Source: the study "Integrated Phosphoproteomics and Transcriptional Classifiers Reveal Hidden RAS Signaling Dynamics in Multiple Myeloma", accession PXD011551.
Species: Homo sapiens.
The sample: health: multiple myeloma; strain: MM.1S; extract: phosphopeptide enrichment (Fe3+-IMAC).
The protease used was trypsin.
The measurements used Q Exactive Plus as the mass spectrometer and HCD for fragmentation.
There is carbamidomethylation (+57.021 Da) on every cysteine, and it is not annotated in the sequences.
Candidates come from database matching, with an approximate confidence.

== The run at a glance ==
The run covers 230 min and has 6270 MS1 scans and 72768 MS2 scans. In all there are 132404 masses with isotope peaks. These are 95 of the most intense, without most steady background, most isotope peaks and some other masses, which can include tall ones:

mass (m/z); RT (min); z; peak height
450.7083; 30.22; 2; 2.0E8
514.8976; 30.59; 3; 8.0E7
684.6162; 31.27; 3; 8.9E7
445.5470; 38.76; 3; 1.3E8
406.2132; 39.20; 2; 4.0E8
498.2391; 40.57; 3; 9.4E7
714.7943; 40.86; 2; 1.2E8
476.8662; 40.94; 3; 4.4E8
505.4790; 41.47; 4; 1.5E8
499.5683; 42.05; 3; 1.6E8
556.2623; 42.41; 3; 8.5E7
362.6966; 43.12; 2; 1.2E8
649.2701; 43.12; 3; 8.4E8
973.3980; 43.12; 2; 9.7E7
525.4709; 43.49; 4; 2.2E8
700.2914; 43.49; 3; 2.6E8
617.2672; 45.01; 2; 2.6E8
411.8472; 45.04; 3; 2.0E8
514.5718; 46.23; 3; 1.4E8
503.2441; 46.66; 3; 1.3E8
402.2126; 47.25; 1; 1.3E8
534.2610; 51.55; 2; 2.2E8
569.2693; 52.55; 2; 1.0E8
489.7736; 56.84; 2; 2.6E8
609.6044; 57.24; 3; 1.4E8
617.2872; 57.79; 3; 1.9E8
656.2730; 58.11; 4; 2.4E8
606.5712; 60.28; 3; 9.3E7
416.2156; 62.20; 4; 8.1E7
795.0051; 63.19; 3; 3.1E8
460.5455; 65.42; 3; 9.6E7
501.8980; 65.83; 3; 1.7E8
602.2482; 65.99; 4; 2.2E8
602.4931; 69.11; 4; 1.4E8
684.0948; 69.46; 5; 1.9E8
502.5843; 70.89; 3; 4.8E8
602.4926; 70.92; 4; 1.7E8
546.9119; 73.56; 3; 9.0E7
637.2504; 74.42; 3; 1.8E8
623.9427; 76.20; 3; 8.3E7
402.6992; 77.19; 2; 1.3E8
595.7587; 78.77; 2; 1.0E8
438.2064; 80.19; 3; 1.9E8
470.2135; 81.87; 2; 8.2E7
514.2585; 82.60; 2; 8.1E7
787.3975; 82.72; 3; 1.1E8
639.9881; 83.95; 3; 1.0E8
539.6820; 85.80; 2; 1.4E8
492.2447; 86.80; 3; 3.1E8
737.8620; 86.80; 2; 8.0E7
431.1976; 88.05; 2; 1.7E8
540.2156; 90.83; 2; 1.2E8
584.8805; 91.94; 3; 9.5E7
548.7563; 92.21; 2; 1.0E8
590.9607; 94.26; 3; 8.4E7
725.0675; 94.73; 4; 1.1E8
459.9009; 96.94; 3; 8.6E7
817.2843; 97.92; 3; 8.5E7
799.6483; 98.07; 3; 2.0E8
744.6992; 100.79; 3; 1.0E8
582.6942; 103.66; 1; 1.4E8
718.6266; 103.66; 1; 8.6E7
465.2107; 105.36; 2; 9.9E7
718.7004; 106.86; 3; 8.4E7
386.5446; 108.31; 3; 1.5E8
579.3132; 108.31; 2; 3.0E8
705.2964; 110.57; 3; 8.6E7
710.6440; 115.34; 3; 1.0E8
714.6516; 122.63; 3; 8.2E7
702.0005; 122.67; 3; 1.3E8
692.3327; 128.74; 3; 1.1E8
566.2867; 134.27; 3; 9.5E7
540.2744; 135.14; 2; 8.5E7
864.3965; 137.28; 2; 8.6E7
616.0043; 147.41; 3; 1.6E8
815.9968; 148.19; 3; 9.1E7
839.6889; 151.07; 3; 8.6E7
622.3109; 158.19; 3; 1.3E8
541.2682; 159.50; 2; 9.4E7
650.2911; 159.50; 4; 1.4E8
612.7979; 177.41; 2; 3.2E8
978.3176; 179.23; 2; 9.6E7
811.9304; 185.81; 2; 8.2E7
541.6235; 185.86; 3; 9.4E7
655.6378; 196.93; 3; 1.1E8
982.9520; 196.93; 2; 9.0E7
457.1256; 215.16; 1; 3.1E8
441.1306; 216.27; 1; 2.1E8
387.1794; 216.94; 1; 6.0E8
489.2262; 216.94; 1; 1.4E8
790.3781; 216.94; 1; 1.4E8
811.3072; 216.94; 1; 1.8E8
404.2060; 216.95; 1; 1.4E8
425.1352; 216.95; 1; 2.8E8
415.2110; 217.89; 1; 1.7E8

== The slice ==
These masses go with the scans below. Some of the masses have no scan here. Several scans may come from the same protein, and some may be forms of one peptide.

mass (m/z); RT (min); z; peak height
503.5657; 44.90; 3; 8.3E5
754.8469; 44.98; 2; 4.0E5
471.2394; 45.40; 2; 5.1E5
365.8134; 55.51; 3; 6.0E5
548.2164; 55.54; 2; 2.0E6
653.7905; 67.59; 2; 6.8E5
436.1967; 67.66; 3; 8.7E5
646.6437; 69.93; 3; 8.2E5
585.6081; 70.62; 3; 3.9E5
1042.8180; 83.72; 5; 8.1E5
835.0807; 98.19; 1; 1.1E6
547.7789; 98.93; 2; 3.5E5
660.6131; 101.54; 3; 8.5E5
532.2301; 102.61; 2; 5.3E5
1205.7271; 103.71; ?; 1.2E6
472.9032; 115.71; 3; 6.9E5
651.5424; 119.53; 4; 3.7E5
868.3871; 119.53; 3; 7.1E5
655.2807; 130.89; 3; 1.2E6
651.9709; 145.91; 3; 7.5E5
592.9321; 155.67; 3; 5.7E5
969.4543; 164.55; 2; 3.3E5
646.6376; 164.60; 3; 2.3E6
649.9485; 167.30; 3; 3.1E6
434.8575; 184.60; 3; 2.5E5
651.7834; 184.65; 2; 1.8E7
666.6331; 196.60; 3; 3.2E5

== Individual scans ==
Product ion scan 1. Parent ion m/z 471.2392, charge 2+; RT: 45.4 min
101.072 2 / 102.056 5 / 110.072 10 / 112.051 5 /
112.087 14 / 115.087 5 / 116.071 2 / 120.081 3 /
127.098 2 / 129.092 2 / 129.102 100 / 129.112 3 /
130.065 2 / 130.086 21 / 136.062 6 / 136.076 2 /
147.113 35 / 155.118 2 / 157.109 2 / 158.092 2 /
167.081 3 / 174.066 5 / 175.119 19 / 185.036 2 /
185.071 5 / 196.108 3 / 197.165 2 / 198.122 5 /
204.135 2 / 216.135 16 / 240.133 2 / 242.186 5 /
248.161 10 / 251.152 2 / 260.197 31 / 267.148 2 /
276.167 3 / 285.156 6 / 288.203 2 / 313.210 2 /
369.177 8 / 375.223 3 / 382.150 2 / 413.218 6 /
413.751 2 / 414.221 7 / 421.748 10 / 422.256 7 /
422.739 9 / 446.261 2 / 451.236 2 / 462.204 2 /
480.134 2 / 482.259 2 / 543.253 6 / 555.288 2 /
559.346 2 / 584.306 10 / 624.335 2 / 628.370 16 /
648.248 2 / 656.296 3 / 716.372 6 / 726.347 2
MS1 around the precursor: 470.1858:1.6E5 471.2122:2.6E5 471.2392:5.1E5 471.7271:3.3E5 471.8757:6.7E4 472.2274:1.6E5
Fragment ions: 147.113: y1; 260.197: y2; 375.223: y3; 446.261: y4; 559.346: y5; 726.347: y6; 216.135: b2; 129.102: y1-H2O; 130.086: y1-NH3; 242.186: y2-H2O; 628.370: y6-H3PO4; 198.122: b2-H2O; 285.156: b3-H3PO4; 584.306: b6-H3PO4
Peptide matches:
#1 SKS[Phospho]LADIK, 0.99
From: Calmodulin-regulated spectrin-associated protein 2 (CAMSAP2, Q08AD1)

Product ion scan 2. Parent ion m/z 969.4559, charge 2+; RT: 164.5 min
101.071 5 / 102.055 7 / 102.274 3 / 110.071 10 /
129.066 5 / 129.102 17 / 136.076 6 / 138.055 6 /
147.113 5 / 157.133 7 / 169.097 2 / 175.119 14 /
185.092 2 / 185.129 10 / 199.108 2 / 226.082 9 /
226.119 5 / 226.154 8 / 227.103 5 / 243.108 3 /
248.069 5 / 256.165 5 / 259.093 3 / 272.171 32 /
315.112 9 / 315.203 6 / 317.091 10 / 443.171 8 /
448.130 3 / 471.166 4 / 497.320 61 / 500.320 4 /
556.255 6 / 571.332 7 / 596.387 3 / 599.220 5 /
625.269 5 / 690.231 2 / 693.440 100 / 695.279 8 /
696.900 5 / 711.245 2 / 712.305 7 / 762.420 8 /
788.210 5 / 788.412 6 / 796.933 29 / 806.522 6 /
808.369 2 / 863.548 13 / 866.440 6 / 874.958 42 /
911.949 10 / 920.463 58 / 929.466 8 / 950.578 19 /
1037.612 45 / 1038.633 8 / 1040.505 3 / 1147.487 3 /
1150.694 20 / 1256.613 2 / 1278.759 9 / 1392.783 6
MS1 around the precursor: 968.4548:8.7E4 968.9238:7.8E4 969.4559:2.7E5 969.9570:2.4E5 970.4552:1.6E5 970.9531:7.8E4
Fragment ions: 175.119: y1; 272.171: y2; 497.320: y4; 596.387: y5; 693.440: y6; 806.522: y7; 863.548: y8; 950.578: y9; 1037.612: y10; 1150.694: y11; 1278.759: y12; 1392.783: y13; 696.900: y13++; 762.420: y14++; 248.069: b2; 788.210: b6; 796.933: y15-H3PO4++; 317.091: b3-H3PO4; 448.130: b4-H3PO4; 690.231: b6-H3PO4; 1147.487: b11-H3PO4; 920.463: precursor-H3PO4++; 226.154: PK internal; 243.108: NQ internal; 101.071: imm. Q
Peptide matches:
#1 SCS[Phospho]MNQLSSGIPVPKPR, 0.99
From: Stromal interaction molecule 2 (STIM2, Q9P246)

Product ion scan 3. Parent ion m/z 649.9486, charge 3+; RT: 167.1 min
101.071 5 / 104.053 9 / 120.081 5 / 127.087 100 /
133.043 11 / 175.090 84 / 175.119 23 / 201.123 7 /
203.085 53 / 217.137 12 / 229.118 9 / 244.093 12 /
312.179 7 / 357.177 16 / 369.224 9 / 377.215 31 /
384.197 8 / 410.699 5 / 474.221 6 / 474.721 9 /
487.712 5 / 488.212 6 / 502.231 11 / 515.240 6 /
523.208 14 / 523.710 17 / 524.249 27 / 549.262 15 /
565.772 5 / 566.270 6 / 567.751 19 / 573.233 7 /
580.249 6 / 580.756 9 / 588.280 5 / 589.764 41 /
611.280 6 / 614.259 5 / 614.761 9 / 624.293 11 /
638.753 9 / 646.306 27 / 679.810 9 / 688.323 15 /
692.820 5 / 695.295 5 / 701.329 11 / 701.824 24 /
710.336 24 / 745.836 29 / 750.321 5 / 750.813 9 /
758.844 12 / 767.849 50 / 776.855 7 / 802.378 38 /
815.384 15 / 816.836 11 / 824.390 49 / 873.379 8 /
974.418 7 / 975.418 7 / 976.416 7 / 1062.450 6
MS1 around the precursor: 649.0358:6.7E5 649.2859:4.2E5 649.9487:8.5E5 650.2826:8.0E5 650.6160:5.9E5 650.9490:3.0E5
Fragment ions: 175.119: y1; 377.215: y3; 549.262: y5; 410.699: y7++; 573.233: y10++; 638.753: y11++; 695.295: y12++; 816.836: y14++; 873.379: y15++; 203.085: b2; 802.378: y7-H2O; 524.249: y10-H3PO4++; 589.764: y11-H3PO4++; 646.306: y12-H3PO4++; 710.336: y13-H3PO4++; 750.321: y13-H2O++; 750.813: y13-NH3++; 767.849: y14-H3PO4++; 824.390: y15-H3PO4++; 679.810: b13-H3PO4++; 175.090: a2; 974.418: precursor++; 201.123: LD-CO internal; 229.118: LD internal; 244.093: DQ internal; 357.177: LDQ internal; 101.071: imm. Q; 104.053: imm. M
Peptide matches:
#1 AMLDQLMGTS[Phospho]RDGDTTR, 0.70
#2 AMLDQLMGT[Phospho]SRDGDTTR, 0.25
From: Putative RNA-binding protein Luc7-like 2 (LUC7L2, Q9Y383)

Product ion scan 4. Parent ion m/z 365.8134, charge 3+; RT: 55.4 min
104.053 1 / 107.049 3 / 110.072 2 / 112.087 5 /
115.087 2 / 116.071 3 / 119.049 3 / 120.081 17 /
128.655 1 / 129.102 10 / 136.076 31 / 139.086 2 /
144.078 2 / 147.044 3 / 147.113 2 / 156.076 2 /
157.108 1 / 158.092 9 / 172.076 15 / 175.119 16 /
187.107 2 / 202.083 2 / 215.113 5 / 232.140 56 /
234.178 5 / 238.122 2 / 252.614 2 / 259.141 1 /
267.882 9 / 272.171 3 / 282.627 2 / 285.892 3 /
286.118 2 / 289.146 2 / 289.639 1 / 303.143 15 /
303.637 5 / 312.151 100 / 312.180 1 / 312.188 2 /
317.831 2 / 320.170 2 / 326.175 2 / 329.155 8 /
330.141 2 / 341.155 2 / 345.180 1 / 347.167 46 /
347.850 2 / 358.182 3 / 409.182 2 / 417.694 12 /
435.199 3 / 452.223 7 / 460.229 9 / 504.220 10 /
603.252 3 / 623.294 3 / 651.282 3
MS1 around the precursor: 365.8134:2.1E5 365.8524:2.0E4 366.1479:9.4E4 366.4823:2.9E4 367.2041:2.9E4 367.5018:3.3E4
Fragment ions: 175.119: y1; 232.140: y2; 347.167: y3; 320.170: b2; 435.199: b3; 157.108: y1-H2O; 158.092: y1-NH3; 215.113: y2-NH3; 329.155: y3-H2O; 330.141: y3-NH3; 417.694: y7-H3PO4++; 303.143: b2-NH3; 504.220: b4-H3PO4; 252.614: b4-H3PO4++; 651.282: b5-H3PO4; 112.087: imm. R-NH3; 120.081: imm. F; 136.076: imm. Y
Peptide matches:
#1 YRDS[Phospho]FDGR, 0.99
From: Nuclear receptor coactivator 5 (NCOA5, Q9HCD5)

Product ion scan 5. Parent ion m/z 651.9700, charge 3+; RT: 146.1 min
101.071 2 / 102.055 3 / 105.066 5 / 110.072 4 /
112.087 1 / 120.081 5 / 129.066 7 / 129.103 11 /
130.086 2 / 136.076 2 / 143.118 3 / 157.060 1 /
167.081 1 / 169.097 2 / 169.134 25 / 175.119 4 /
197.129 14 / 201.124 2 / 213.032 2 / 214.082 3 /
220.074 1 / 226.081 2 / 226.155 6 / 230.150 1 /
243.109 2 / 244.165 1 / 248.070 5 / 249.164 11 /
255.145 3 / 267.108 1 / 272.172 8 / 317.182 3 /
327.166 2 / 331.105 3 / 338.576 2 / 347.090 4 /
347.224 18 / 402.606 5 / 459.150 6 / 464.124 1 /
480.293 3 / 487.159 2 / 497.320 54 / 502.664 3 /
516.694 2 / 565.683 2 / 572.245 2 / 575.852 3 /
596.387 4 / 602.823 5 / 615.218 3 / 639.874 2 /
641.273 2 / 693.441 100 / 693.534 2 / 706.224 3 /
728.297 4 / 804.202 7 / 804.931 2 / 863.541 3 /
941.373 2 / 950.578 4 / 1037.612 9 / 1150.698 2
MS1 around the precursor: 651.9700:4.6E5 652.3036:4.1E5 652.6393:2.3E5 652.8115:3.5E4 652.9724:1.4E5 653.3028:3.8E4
Relative to scan 2, the neutral mass is about 15.99 Da heavier. The peaks in common include scan 2's y2, y4, y5, y6, y8, y9, y10 and y11. Shifted by that mass: that scan's b6 to 804.202.
Fragment ions: 175.119: y1; 272.172: y2; 497.320: y4; 249.164: y4++; 596.387: y5; 693.441: y6; 347.224: y6++; 863.541: y8; 950.578: y9; 1037.612: y10; 1150.698: y11; 575.852: y11++; 639.874: y12++; 248.070: b2; 804.202: b6; 255.145: y2-NH3; 480.293: y4-NH3; 804.931: y15-H3PO4++; 464.124: b4-H3PO4; 706.224: b6-H3PO4; 220.074: a2; 169.134: PV-CO internal; 197.129: PV internal; 201.124: LS internal; 226.155: PK internal; 243.109: NQ internal; 101.071: imm. Q; 112.087: imm. R-NH3
Peptide matches:
#1 SCS[Phospho]M[Oxidation]NQLSSGIPVPKPR, 0.98
From: Stromal interaction molecule 2 (STIM2, Q9P246)

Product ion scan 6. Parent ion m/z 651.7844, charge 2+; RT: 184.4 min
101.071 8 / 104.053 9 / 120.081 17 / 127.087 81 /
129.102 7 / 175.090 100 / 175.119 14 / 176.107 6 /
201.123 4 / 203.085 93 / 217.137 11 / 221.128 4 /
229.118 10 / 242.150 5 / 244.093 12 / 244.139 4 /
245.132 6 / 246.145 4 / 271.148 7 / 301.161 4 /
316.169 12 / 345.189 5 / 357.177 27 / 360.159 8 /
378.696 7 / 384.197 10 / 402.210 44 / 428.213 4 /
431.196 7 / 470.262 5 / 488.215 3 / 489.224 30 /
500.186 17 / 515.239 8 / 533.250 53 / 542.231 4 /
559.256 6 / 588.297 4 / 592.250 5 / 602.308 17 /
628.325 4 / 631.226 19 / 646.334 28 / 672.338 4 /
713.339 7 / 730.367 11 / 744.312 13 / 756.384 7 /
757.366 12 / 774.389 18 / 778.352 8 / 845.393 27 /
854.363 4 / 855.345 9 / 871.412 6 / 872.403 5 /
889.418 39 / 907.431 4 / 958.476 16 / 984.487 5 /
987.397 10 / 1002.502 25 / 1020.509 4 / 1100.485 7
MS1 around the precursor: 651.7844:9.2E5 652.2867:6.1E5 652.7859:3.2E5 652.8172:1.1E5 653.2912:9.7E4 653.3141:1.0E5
Fragment ions: 175.119: y1; 500.186: y4; 631.226: y5; 744.312: y6; 987.397: y8; 1100.485: y9; 203.085: b2; 316.169: b3; 431.196: b4; 559.256: b5; 672.338: b6; 244.139: y2-H3PO4; 345.189: y3-H3PO4; 402.210: y4-H3PO4; 533.250: y5-H3PO4; 646.334: y6-H3PO4; 774.389: y7-H3PO4; 854.363: y7-H2O; 855.345: y7-NH3; 889.418: y8-H3PO4; 1002.502: y9-H3PO4; 542.231: b5-NH3; 175.090: a2; 201.123: LD-CO internal; 217.137: ML-CO internal; 229.118: LD internal; 242.150: QL internal; 244.093: DQ internal; 245.132: ML internal; 357.177: LDQ internal; 360.159: MLD internal; 470.262: LDQL internal; 488.215: MLDQ internal; 101.071: imm. Q; 104.053: imm. M
Peptide matches:
#1 AMLDQLMGTS[Phospho]R, 0.95
From: Putative RNA-binding protein Luc7-like 2 (LUC7L2, Q9Y383)

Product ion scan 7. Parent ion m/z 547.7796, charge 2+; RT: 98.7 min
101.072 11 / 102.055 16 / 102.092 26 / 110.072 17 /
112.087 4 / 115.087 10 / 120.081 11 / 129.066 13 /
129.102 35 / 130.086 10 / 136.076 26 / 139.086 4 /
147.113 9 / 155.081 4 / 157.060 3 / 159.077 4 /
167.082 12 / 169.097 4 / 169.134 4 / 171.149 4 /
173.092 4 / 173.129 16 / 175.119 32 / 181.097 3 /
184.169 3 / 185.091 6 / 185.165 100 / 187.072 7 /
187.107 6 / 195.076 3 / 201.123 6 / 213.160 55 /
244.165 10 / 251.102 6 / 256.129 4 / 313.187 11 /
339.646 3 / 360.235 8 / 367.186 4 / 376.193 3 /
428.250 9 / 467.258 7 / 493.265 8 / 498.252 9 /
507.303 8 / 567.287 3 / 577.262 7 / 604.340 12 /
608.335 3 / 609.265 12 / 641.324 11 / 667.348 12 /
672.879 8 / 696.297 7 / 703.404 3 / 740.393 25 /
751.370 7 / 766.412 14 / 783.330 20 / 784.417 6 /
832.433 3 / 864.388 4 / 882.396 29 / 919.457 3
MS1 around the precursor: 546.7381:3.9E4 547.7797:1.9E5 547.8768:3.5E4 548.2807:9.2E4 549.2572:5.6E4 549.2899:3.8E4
Fragment ions: 147.113: y1; 244.165: y2; 609.265: y5; 696.297: y6; 783.330: y7; 882.396: y8; 213.160: b2; 129.102: y1-H2O; 130.086: y1-NH3; 313.187: y3-H3PO4; 339.646: y6-H2O++; 784.417: y8-H3PO4; 864.388: y8-H2O; 185.165: a2
Peptide matches:
#1 LVVSSPTS[Phospho]PK, 0.95
From: Pleckstrin homology domain-containing family M member 1 (PLEKHM1, Q9Y4G2)

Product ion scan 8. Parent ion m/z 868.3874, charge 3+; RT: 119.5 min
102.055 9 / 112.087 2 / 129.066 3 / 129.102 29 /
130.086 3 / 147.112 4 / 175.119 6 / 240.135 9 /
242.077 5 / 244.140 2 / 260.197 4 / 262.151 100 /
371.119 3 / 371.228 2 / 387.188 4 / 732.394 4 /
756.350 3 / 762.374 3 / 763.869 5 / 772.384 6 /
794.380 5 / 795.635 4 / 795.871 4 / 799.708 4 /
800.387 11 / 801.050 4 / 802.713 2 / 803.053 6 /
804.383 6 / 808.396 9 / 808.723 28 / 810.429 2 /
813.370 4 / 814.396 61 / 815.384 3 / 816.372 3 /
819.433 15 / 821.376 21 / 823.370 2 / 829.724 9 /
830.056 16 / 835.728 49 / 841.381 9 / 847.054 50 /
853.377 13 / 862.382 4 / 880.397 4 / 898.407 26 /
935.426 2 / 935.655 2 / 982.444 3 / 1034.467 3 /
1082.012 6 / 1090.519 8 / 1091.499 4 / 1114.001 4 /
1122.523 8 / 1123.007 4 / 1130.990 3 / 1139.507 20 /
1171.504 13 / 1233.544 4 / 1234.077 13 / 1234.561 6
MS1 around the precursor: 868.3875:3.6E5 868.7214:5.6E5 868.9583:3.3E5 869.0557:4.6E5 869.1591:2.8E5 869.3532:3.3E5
Fragment ions: 175.119: y1; 262.151: y2; 898.407: y8; 762.374: y13++; 816.372: b7; 795.871: b13++; 853.377: b14++; 1114.001: b19++; 1171.504: b20++; 244.140: y2-H2O; 880.397: y8-H2O; 1091.499: y19-NH3++; 982.444: b9-H3PO4; 804.383: b14-H3PO4++; 1122.523: b20-H3PO4++; 835.728: precursor-H3PO4+++; 847.054: precursor-CH4SO+++; 862.382: precursor-H2O+++; 112.087: imm. R-NH3
Peptide matches:
#1 [Acetyl]-M[Oxidation]NTAPSRPS[Phospho]PTRRDPYGFGDSR, 0.85
#2 another sequence or form, 0.15
From: Nuclear receptor coactivator 5 (NCOA5, Q9HCD5)

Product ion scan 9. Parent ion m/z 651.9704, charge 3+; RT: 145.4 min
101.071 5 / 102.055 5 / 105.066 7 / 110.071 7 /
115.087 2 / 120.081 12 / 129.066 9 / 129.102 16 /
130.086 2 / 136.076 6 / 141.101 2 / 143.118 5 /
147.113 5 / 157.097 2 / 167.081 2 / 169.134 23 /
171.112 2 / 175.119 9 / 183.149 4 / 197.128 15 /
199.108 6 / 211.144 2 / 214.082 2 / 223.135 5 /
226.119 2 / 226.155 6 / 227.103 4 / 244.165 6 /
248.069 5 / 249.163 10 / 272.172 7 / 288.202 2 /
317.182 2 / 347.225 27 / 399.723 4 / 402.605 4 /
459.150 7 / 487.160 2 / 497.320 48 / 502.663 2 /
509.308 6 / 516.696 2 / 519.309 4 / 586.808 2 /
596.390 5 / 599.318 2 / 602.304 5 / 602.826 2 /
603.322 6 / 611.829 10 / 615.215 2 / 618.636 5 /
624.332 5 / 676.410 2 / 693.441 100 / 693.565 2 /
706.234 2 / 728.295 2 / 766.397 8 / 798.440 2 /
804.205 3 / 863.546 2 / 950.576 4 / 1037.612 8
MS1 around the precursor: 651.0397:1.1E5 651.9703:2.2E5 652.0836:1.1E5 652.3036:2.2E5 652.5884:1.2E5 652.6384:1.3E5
Same precursor as scan 5. Shared peaks include that scan's y4, y4++, y5, y6, y6++, y8, y9 and y10.
Fragment ions: 175.119: y1; 272.172: y2; 497.320: y4; 249.163: y4++; 596.390: y5; 693.441: y6; 347.225: y6++; 863.546: y8; 950.576: y9; 1037.612: y10; 519.309: y10++; 248.069: b2; 804.205: b6; 676.410: y6-NH3; 706.234: b6-H3PO4; 143.118: GI-CO internal; 169.134: PV-CO internal; 171.112: GI internal; 183.149: IP-CO internal; 197.128: PV internal; 211.144: IP internal; 226.155: PK internal; 101.071: imm. Q
Peptide matches:
#1 SCS[Phospho]M[Oxidation]NQLSSGIPVPKPR, 0.85
#2 S[Phospho]CSM[Oxidation]NQLSSGIPVPKPR, 0.15
From: Stromal interaction molecule 2 (STIM2, Q9P246)

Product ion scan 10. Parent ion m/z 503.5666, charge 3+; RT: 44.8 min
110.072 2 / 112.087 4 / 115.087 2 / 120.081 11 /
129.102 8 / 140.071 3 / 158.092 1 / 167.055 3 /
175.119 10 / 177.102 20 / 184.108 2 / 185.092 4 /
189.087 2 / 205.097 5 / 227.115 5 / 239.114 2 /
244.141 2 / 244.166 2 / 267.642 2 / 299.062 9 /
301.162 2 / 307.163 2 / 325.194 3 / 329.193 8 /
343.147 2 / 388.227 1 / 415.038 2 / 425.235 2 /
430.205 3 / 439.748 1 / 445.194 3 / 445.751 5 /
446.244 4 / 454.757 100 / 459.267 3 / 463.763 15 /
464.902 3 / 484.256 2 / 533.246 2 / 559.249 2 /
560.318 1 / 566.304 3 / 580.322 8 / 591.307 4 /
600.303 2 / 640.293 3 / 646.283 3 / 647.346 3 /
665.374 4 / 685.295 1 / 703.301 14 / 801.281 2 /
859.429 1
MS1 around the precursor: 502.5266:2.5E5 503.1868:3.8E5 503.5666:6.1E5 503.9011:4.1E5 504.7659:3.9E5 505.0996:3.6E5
Fragment ions: 175.119: y1; 388.227: y3; 459.267: y4; 560.318: y5; 647.346: y6; 859.429: y8; 640.293: y11++; 158.092: y1-NH3; 591.307: y11-H3PO4++; 112.087: imm. R-NH3
Peptide matches:
#1 QTPRS[Phospho]PDSTANVR, 0.85
#2 another sequence or form, 0.15
From: SLIT-ROBO Rho GTPase-activating protein 2 (SRGAP2, O75044) (or a close relative)

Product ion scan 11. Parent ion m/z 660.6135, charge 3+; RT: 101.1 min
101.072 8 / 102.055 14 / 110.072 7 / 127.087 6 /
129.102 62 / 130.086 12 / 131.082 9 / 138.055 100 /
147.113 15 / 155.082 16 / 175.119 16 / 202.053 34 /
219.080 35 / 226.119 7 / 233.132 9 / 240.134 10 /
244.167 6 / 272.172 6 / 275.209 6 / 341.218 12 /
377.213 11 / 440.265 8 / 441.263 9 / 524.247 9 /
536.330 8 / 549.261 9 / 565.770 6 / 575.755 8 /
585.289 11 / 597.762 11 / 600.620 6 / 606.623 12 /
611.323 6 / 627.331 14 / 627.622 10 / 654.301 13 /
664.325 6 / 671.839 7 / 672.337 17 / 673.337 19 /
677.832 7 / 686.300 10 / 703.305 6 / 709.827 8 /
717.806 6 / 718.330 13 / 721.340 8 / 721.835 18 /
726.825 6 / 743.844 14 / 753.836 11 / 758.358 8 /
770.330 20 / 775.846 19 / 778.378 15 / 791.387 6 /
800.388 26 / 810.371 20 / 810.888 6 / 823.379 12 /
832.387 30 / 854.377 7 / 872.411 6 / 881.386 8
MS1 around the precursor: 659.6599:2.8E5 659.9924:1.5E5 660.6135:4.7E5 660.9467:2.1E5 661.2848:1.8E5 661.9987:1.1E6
Fragment ions: 175.119: y1; 377.213: y3; 549.261: y5; 703.305: y12++; 881.386: y15++; 219.080: b2; 524.247: y10-H3PO4++; 597.762: y11-H3PO4++; 654.301: y12-H3PO4++; 718.330: y13-H3PO4++; 775.846: y14-H3PO4++; 832.387: y15-H3PO4++; 155.082: b2-CH4SO; 854.377: b16-H3PO4++; 101.072: imm. Q
Peptide matches:
#1 AM[Oxidation]LDQLM[Oxidation]GTS[Phospho]RDGDTTR, 0.65
#2 AM[Oxidation]LDQLM[Oxidation]GT[Phospho]SRDGDTTR, 0.35
From: Putative RNA-binding protein Luc7-like 2 (LUC7L2, Q9Y383)

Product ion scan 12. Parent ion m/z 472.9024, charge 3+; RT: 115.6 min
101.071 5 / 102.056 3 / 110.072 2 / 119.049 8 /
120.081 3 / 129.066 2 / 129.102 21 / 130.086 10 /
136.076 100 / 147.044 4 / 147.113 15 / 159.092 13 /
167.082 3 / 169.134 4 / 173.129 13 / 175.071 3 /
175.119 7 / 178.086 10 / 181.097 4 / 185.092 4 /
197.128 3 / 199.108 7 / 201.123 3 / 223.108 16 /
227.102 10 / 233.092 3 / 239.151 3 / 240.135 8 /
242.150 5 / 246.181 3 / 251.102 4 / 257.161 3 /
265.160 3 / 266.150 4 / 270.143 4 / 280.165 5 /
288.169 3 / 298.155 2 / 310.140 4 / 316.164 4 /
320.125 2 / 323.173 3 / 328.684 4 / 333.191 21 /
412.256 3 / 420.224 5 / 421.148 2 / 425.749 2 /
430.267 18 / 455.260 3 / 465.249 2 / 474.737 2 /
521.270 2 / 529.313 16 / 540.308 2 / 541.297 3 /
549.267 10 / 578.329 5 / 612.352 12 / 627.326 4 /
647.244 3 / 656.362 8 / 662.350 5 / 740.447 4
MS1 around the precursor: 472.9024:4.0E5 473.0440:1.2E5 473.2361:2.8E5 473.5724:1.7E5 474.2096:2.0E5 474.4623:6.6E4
Fragment ions: 147.113: y1; 333.191: y2; 529.313: y4; 265.160: y4++; 251.102: b2; 129.102: y1-H2O; 130.086: y1-NH3; 316.164: y2-NH3; 612.352: y5-H3PO4; 740.447: y6-H3PO4; 474.737: y7-H2O++; 578.329: y10-H3PO4++; 233.092: b2-H2O; 320.125: b3-H2O; 223.108: a2; 310.140: a3; 169.134: PV-CO internal; 173.129: SL-CO internal; 175.071: SS internal; 197.128: PV internal; 201.123: SL internal; 242.150: LQ internal; 257.161: QK internal; 101.071: imm. Q; 136.076: imm. Y; 159.092: imm. W
Peptide matches:
#1 YSSLQKT[Phospho]PVWK, 0.90
#2 YSS[Phospho]LQKTPVWK, 0.05
From: Protein lin-9 homolog (LIN9, Q5TKA1)

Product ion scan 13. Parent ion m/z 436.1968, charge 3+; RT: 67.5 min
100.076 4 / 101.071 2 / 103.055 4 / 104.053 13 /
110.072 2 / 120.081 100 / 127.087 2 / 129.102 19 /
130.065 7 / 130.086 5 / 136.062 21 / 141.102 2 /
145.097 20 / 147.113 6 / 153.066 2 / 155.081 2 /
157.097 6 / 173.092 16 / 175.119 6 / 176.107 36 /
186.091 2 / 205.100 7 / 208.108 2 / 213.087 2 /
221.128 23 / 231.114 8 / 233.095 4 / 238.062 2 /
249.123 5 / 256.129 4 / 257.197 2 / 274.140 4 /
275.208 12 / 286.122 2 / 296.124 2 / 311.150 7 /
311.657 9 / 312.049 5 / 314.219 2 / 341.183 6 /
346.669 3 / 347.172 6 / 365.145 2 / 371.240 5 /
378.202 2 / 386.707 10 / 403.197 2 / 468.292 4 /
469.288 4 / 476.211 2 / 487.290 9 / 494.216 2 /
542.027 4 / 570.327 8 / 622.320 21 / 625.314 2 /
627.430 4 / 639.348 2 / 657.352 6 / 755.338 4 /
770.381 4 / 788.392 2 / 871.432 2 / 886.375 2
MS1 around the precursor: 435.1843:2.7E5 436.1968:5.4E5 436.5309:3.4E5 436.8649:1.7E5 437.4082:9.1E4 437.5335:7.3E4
Fragment ions: 147.113: y1; 275.208: y2; 487.290: y4; 755.338: y6; 886.375: y7; 494.216: y8++; 249.123: b2; 129.102: y1-H2O; 130.086: y1-NH3; 257.197: y2-H2O; 570.327: y5-H3PO4; 657.352: y6-H3PO4; 788.392: y7-H3PO4; 231.114: b2-H2O; 403.197: b4-H2O; 221.128: a2; 145.097: TA-CO internal; 155.081: TA-H2O internal; 173.092: TA internal; 205.100: TM-CO internal; 213.087: PD internal; 233.095: TM internal; 256.129: TAT-H2O internal; 274.140: TAT internal; 341.183: PDK internal; 104.053: imm. M; 120.081: imm. F
Peptide matches:
#1 FTATMST[Phospho]PDKK, 0.85
#2 FTATMS[Phospho]TPDKK, 0.10
From: Protein lin-9 homolog (LIN9, Q5TKA1)

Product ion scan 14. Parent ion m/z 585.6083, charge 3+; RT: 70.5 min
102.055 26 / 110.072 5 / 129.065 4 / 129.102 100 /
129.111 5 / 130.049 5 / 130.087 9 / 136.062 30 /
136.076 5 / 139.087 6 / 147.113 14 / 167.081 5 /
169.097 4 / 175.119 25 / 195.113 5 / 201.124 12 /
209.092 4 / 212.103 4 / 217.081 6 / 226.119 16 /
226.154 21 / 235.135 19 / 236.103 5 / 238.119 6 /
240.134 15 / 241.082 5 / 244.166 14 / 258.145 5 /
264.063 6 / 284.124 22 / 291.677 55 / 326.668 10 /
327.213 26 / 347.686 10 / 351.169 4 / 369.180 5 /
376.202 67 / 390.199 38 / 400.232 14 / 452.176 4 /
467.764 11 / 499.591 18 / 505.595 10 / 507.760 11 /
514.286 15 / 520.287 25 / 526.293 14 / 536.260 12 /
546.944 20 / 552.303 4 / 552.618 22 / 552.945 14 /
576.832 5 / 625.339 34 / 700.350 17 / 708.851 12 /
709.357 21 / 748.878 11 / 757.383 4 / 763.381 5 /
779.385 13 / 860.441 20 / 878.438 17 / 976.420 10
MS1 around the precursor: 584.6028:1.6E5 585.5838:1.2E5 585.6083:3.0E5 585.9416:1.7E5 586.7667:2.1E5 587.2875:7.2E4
Fragment ions: 175.119: y1; 400.232: y3; 625.339: y5; 976.420: y8; 284.124: b4++; 779.385: b6; 390.199: b6++; 347.686: y6-H3PO4++; 878.438: y8-H3PO4; 235.135: b4-H3PO4++; 291.677: b5-H3PO4++; 552.945: precursor-H3PO4+++; 536.260: RS[Phospho]IV internal
Peptide matches:
#1 SRRS[Phospho]IVPSS[Phospho]PQPQR, 0.60
#2 S[Phospho]RRSIVPSS[Phospho]PQPQR, 0.35
From: Stromal interaction molecule 2 (STIM2, Q9P246)

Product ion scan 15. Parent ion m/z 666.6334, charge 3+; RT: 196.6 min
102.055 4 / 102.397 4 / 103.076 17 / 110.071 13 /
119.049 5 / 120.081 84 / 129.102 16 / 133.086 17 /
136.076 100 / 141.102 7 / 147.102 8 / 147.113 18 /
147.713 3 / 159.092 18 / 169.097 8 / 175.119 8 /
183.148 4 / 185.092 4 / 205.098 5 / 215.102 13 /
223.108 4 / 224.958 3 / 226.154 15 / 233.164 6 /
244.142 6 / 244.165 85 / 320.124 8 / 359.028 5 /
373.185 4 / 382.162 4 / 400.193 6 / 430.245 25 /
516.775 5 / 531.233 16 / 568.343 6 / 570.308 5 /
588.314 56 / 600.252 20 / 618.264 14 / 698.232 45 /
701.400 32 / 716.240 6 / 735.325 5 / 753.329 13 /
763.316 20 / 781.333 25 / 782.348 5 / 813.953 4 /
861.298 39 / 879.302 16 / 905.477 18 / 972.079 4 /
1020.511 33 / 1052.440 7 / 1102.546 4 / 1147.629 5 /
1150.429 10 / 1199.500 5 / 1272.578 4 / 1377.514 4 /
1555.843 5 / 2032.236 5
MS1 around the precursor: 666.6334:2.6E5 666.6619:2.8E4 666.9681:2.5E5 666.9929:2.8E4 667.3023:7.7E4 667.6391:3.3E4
Fragment ions: 147.113: y1; 244.165: y2; 430.245: y3; 588.314: y5; 701.400: y6; 905.477: y8; 1020.511: y9; 244.142: b2; 716.240: b6; 879.302: b7; 1150.429: b10; 129.102: y1-H2O; 226.154: y2-H2O; 570.308: y5-H2O; 1102.546: y10-NH3; 400.193: b4-H3PO4; 531.233: b5-H3PO4; 618.264: b6-H3PO4; 698.232: b6-H2O; 781.333: b7-H3PO4; 861.298: b7-H2O; 1052.440: b10-H3PO4; 1199.500: b11-H3PO4; 600.252: b11-H3PO4++; 205.098: GF internal; 215.102: VD internal; 320.124: DGF internal; 120.081: imm. F; 136.076: imm. Y; 159.092: imm. W
Peptide matches:
#1 RSSS[Phospho]MSYVDGFIGTWPK, 0.50
#2 RSS[Phospho]SMSYVDGFIGTWPK, 0.45
#3 RS[Phospho]SSMSYVDGFIGTWPK, 0.05
From: Calmodulin-regulated spectrin-associated protein 2 (CAMSAP2, Q08AD1)

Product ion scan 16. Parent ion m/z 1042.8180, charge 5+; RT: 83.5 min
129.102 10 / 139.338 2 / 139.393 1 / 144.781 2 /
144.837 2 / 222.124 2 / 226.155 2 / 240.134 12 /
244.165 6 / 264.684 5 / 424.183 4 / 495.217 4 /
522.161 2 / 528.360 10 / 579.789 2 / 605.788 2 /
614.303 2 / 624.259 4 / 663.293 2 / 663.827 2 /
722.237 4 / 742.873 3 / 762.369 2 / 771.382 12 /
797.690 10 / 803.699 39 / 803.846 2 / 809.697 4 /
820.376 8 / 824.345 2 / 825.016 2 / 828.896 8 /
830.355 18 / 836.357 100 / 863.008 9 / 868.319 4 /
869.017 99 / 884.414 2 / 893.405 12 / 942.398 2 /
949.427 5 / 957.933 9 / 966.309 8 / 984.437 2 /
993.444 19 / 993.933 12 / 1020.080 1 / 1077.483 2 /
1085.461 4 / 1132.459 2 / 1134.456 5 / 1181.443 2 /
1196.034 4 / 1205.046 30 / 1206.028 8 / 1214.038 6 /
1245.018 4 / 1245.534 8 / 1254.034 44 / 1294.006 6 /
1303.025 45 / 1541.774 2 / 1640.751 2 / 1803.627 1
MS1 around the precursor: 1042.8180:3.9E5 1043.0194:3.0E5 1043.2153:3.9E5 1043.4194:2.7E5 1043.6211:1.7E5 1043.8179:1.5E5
Fragment ions: no ion series assigned
Peptide matches: unidentified

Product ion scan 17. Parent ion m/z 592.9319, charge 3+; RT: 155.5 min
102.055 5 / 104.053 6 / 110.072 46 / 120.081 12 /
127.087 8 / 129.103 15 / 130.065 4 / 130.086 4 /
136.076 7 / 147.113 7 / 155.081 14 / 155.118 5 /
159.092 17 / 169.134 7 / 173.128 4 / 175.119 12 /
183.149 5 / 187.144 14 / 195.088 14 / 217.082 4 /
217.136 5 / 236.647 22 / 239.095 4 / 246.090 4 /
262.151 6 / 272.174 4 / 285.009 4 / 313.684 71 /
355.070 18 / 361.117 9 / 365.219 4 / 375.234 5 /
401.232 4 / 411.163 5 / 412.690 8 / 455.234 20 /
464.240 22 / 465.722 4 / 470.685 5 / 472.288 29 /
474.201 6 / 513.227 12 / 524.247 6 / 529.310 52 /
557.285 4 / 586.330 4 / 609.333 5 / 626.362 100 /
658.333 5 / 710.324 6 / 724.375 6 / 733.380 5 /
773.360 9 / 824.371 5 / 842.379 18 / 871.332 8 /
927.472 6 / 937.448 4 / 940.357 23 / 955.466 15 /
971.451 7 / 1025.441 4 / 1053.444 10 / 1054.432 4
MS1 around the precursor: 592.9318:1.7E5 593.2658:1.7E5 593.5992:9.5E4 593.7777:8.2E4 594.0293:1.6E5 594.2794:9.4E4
Fragment ions: 175.119: y1; 262.151: y2; 375.234: y3; 472.288: y4; 236.647: y4++; 529.310: y5; 626.362: y6; 313.684: y6++; 401.232: b3; 871.332: b7; 609.333: y6-NH3; 557.285: b5-H3PO4; 658.333: b6-H3PO4; 773.360: b7-H3PO4; 940.357: b8-H3PO4; 470.685: b8-H3PO4++; 1053.444: b9-H3PO4; 217.136: a2; 127.087: PG-CO internal; 155.081: PG internal; 217.082: TD internal; 365.219: LPGP internal; 104.053: imm. M
Peptide matches:
#1 LMRSS[Phospho]TDS[Phospho]LPGPISR, 0.45
#2 LMRS[Phospho]STDS[Phospho]LPGPISR, 0.35
#3 LMRSST[Phospho]DS[Phospho]LPGPISR, 0.15
From: Nuclear receptor coactivator 5 (NCOA5, Q9HCD5)

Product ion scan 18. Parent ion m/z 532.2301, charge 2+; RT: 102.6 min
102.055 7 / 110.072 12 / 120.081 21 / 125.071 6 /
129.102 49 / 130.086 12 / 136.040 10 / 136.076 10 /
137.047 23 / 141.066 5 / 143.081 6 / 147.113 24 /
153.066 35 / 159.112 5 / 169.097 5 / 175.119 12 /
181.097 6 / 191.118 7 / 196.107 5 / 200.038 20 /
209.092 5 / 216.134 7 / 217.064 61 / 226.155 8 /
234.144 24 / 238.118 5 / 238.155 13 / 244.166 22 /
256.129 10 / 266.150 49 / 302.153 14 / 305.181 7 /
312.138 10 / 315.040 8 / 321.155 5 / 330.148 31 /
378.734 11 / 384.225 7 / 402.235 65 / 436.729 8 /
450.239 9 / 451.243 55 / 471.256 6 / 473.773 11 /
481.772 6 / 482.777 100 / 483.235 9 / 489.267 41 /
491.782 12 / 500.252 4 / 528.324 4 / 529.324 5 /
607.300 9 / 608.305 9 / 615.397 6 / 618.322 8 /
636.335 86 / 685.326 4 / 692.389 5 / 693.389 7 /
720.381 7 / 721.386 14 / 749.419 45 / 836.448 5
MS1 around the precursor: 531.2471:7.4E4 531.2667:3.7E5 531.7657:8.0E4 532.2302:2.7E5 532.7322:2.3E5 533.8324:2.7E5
Fragment ions: 147.113: y1; 234.144: y2; 305.181: y3; 402.235: y4; 489.267: y5; 636.335: y6; 749.419: y7; 315.040: b2; 129.102: y1-H2O; 130.086: y1-NH3; 216.134: y2-H2O; 384.225: y4-H2O; 471.256: y5-H2O; 618.322: y6-H2O; 217.064: b2-H3PO4; 330.148: b3-H3PO4; 169.097: PA internal; 238.118: SPA-H2O internal; 256.129: SPA internal; 120.081: imm. F
Peptide matches:
#1 S[Phospho]M[Oxidation]IFSPASK, 0.99
From: Stromal interaction molecule 2 (STIM2, Q9P246)

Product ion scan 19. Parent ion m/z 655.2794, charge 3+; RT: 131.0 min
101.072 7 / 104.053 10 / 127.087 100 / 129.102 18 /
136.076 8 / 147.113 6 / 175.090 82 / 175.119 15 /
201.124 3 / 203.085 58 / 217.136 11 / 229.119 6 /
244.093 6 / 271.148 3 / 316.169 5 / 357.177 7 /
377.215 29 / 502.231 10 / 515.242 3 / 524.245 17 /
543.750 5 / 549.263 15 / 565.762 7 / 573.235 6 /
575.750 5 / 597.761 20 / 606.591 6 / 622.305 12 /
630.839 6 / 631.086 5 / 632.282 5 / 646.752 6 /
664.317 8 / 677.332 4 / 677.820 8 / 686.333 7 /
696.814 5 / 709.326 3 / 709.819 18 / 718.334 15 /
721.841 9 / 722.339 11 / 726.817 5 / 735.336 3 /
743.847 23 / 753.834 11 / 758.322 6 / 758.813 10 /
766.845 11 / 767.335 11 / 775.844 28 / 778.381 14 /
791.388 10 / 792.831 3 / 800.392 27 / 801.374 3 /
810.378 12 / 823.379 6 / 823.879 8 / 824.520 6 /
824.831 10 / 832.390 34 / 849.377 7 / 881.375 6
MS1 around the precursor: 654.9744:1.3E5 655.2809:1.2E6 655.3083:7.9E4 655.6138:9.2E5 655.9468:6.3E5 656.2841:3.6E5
Compared with scan 6, this peptide measures about 661.26 Da heavier. Shared peaks include scan 6's b2, b3 and y1.
Fragment ions: 175.119: y1; 377.215: y3; 549.263: y5; 573.235: y10++; 646.752: y11++; 824.831: y14++; 881.375: y15++; 203.085: b2; 316.169: b3; 524.245: y10-H3PO4++; 597.761: y11-H3PO4++; 718.334: y13-H3PO4++; 758.322: y13-H2O++; 758.813: y13-NH3++; 775.844: y14-H3PO4++; 792.831: y14-CH4SO++; 832.390: y15-H3PO4++; 849.377: y15-CH4SO++; 801.374: b7-H2O; 175.090: a2; 201.124: LD-CO internal; 229.119: LD internal; 244.093: DQ internal; 357.177: LDQ internal; 101.072: imm. Q; 104.053: imm. M
Peptide matches:
#1 AMLDQLM[Oxidation]GTS[Phospho]RDGDTTR, 0.65
#2 AMLDQLM[Oxidation]GT[Phospho]SRDGDTTR, 0.35
From: Putative RNA-binding protein Luc7-like 2 (LUC7L2, Q9Y383)

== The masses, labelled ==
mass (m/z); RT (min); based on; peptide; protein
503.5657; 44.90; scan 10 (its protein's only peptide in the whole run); QTPRS[Phospho]PDSTANVR; SRGAP2 (or a close relative) (rests on one peptide)
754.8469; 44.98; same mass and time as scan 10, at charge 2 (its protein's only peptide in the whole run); QTPRS[Phospho]PDSTANVR; SRGAP2 (or a close relative) (rests on one peptide)
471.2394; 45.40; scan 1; SKS[Phospho]LADIK; CAMSAP2
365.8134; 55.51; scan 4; YRDS[Phospho]FDGR; NCOA5
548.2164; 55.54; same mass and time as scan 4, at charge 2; YRDS[Phospho]FDGR; NCOA5
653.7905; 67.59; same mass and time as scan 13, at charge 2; FTATMST[Phospho]PDKK (site uncertain); LIN9
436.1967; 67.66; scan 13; FTATMST[Phospho]PDKK (site uncertain); LIN9
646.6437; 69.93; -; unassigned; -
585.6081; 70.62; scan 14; SRRS[Phospho]IVPSS[Phospho]PQPQR (site uncertain); STIM2
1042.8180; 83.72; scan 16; unassigned; -
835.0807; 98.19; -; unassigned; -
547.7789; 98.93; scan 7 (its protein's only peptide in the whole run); LVVSSPTS[Phospho]PK; PLEKHM1 (rests on one peptide)
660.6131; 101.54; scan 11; AM[Oxidation]LDQLM[Oxidation]GTS[Phospho]RDGDTTR (site uncertain); LUC7L2
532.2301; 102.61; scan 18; S[Phospho]M[Oxidation]IFSPASK; STIM2
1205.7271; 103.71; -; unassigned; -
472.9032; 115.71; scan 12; YSSLQKT[Phospho]PVWK (site uncertain); LIN9
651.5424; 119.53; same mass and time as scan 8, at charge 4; [Acetyl]-M[Oxidation]NTAPSRPS[Phospho]PTRRDPYGFGDSR; NCOA5
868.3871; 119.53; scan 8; [Acetyl]-M[Oxidation]NTAPSRPS[Phospho]PTRRDPYGFGDSR; NCOA5
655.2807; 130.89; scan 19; AMLDQLM[Oxidation]GTS[Phospho]RDGDTTR (site uncertain); LUC7L2
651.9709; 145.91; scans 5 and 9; SCS[Phospho]M[Oxidation]NQLSSGIPVPKPR; STIM2
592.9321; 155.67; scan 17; LMRSS[Phospho]TDS[Phospho]LPGPISR (site uncertain); NCOA5
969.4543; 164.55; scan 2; SCS[Phospho]MNQLSSGIPVPKPR; STIM2
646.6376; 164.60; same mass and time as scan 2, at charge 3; SCS[Phospho]MNQLSSGIPVPKPR; STIM2
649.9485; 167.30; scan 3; AMLDQLMGTS[Phospho]RDGDTTR (site uncertain); LUC7L2
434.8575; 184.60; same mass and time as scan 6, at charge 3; AMLDQLMGTS[Phospho]R; LUC7L2
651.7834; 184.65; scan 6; AMLDQLMGTS[Phospho]R; LUC7L2
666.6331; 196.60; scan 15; RSSS[Phospho]MSYVDGFIGTWPK (site uncertain); CAMSAP2

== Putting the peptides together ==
- Scans 1 and 15: 2 peptides of Calmodulin-regulated spectrin-associated protein 2 (CAMSAP2, Q08AD1). These scans cover residues 413-429 and 842-849 of its 1489 residues.
- Scans 2, 5, 9, 14 and 18: 3 peptides of Stromal interaction molecule 2 (STIM2, Q9P246). These scans cover residues 515-528, 661-669 and 678-694 of its 746 residues.
- Scans 3, 6, 11 and 19: 2 peptides of Putative RNA-binding protein Luc7-like 2 (LUC7L2, Q9Y383). These scans cover residues 9-25 of its 392 residues.
- Scans 4, 8 and 17: 3 peptides of Nuclear receptor coactivator 5 (NCOA5, Q9HCD5). These scans cover residues 1-22, 148-155 and 374-388 of its 579 residues.
- Scans 12 and 13: 2 peptides of Protein lin-9 homolog (LIN9, Q5TKA1). These scans cover residues 33-43 and 90-100 of its 542 residues.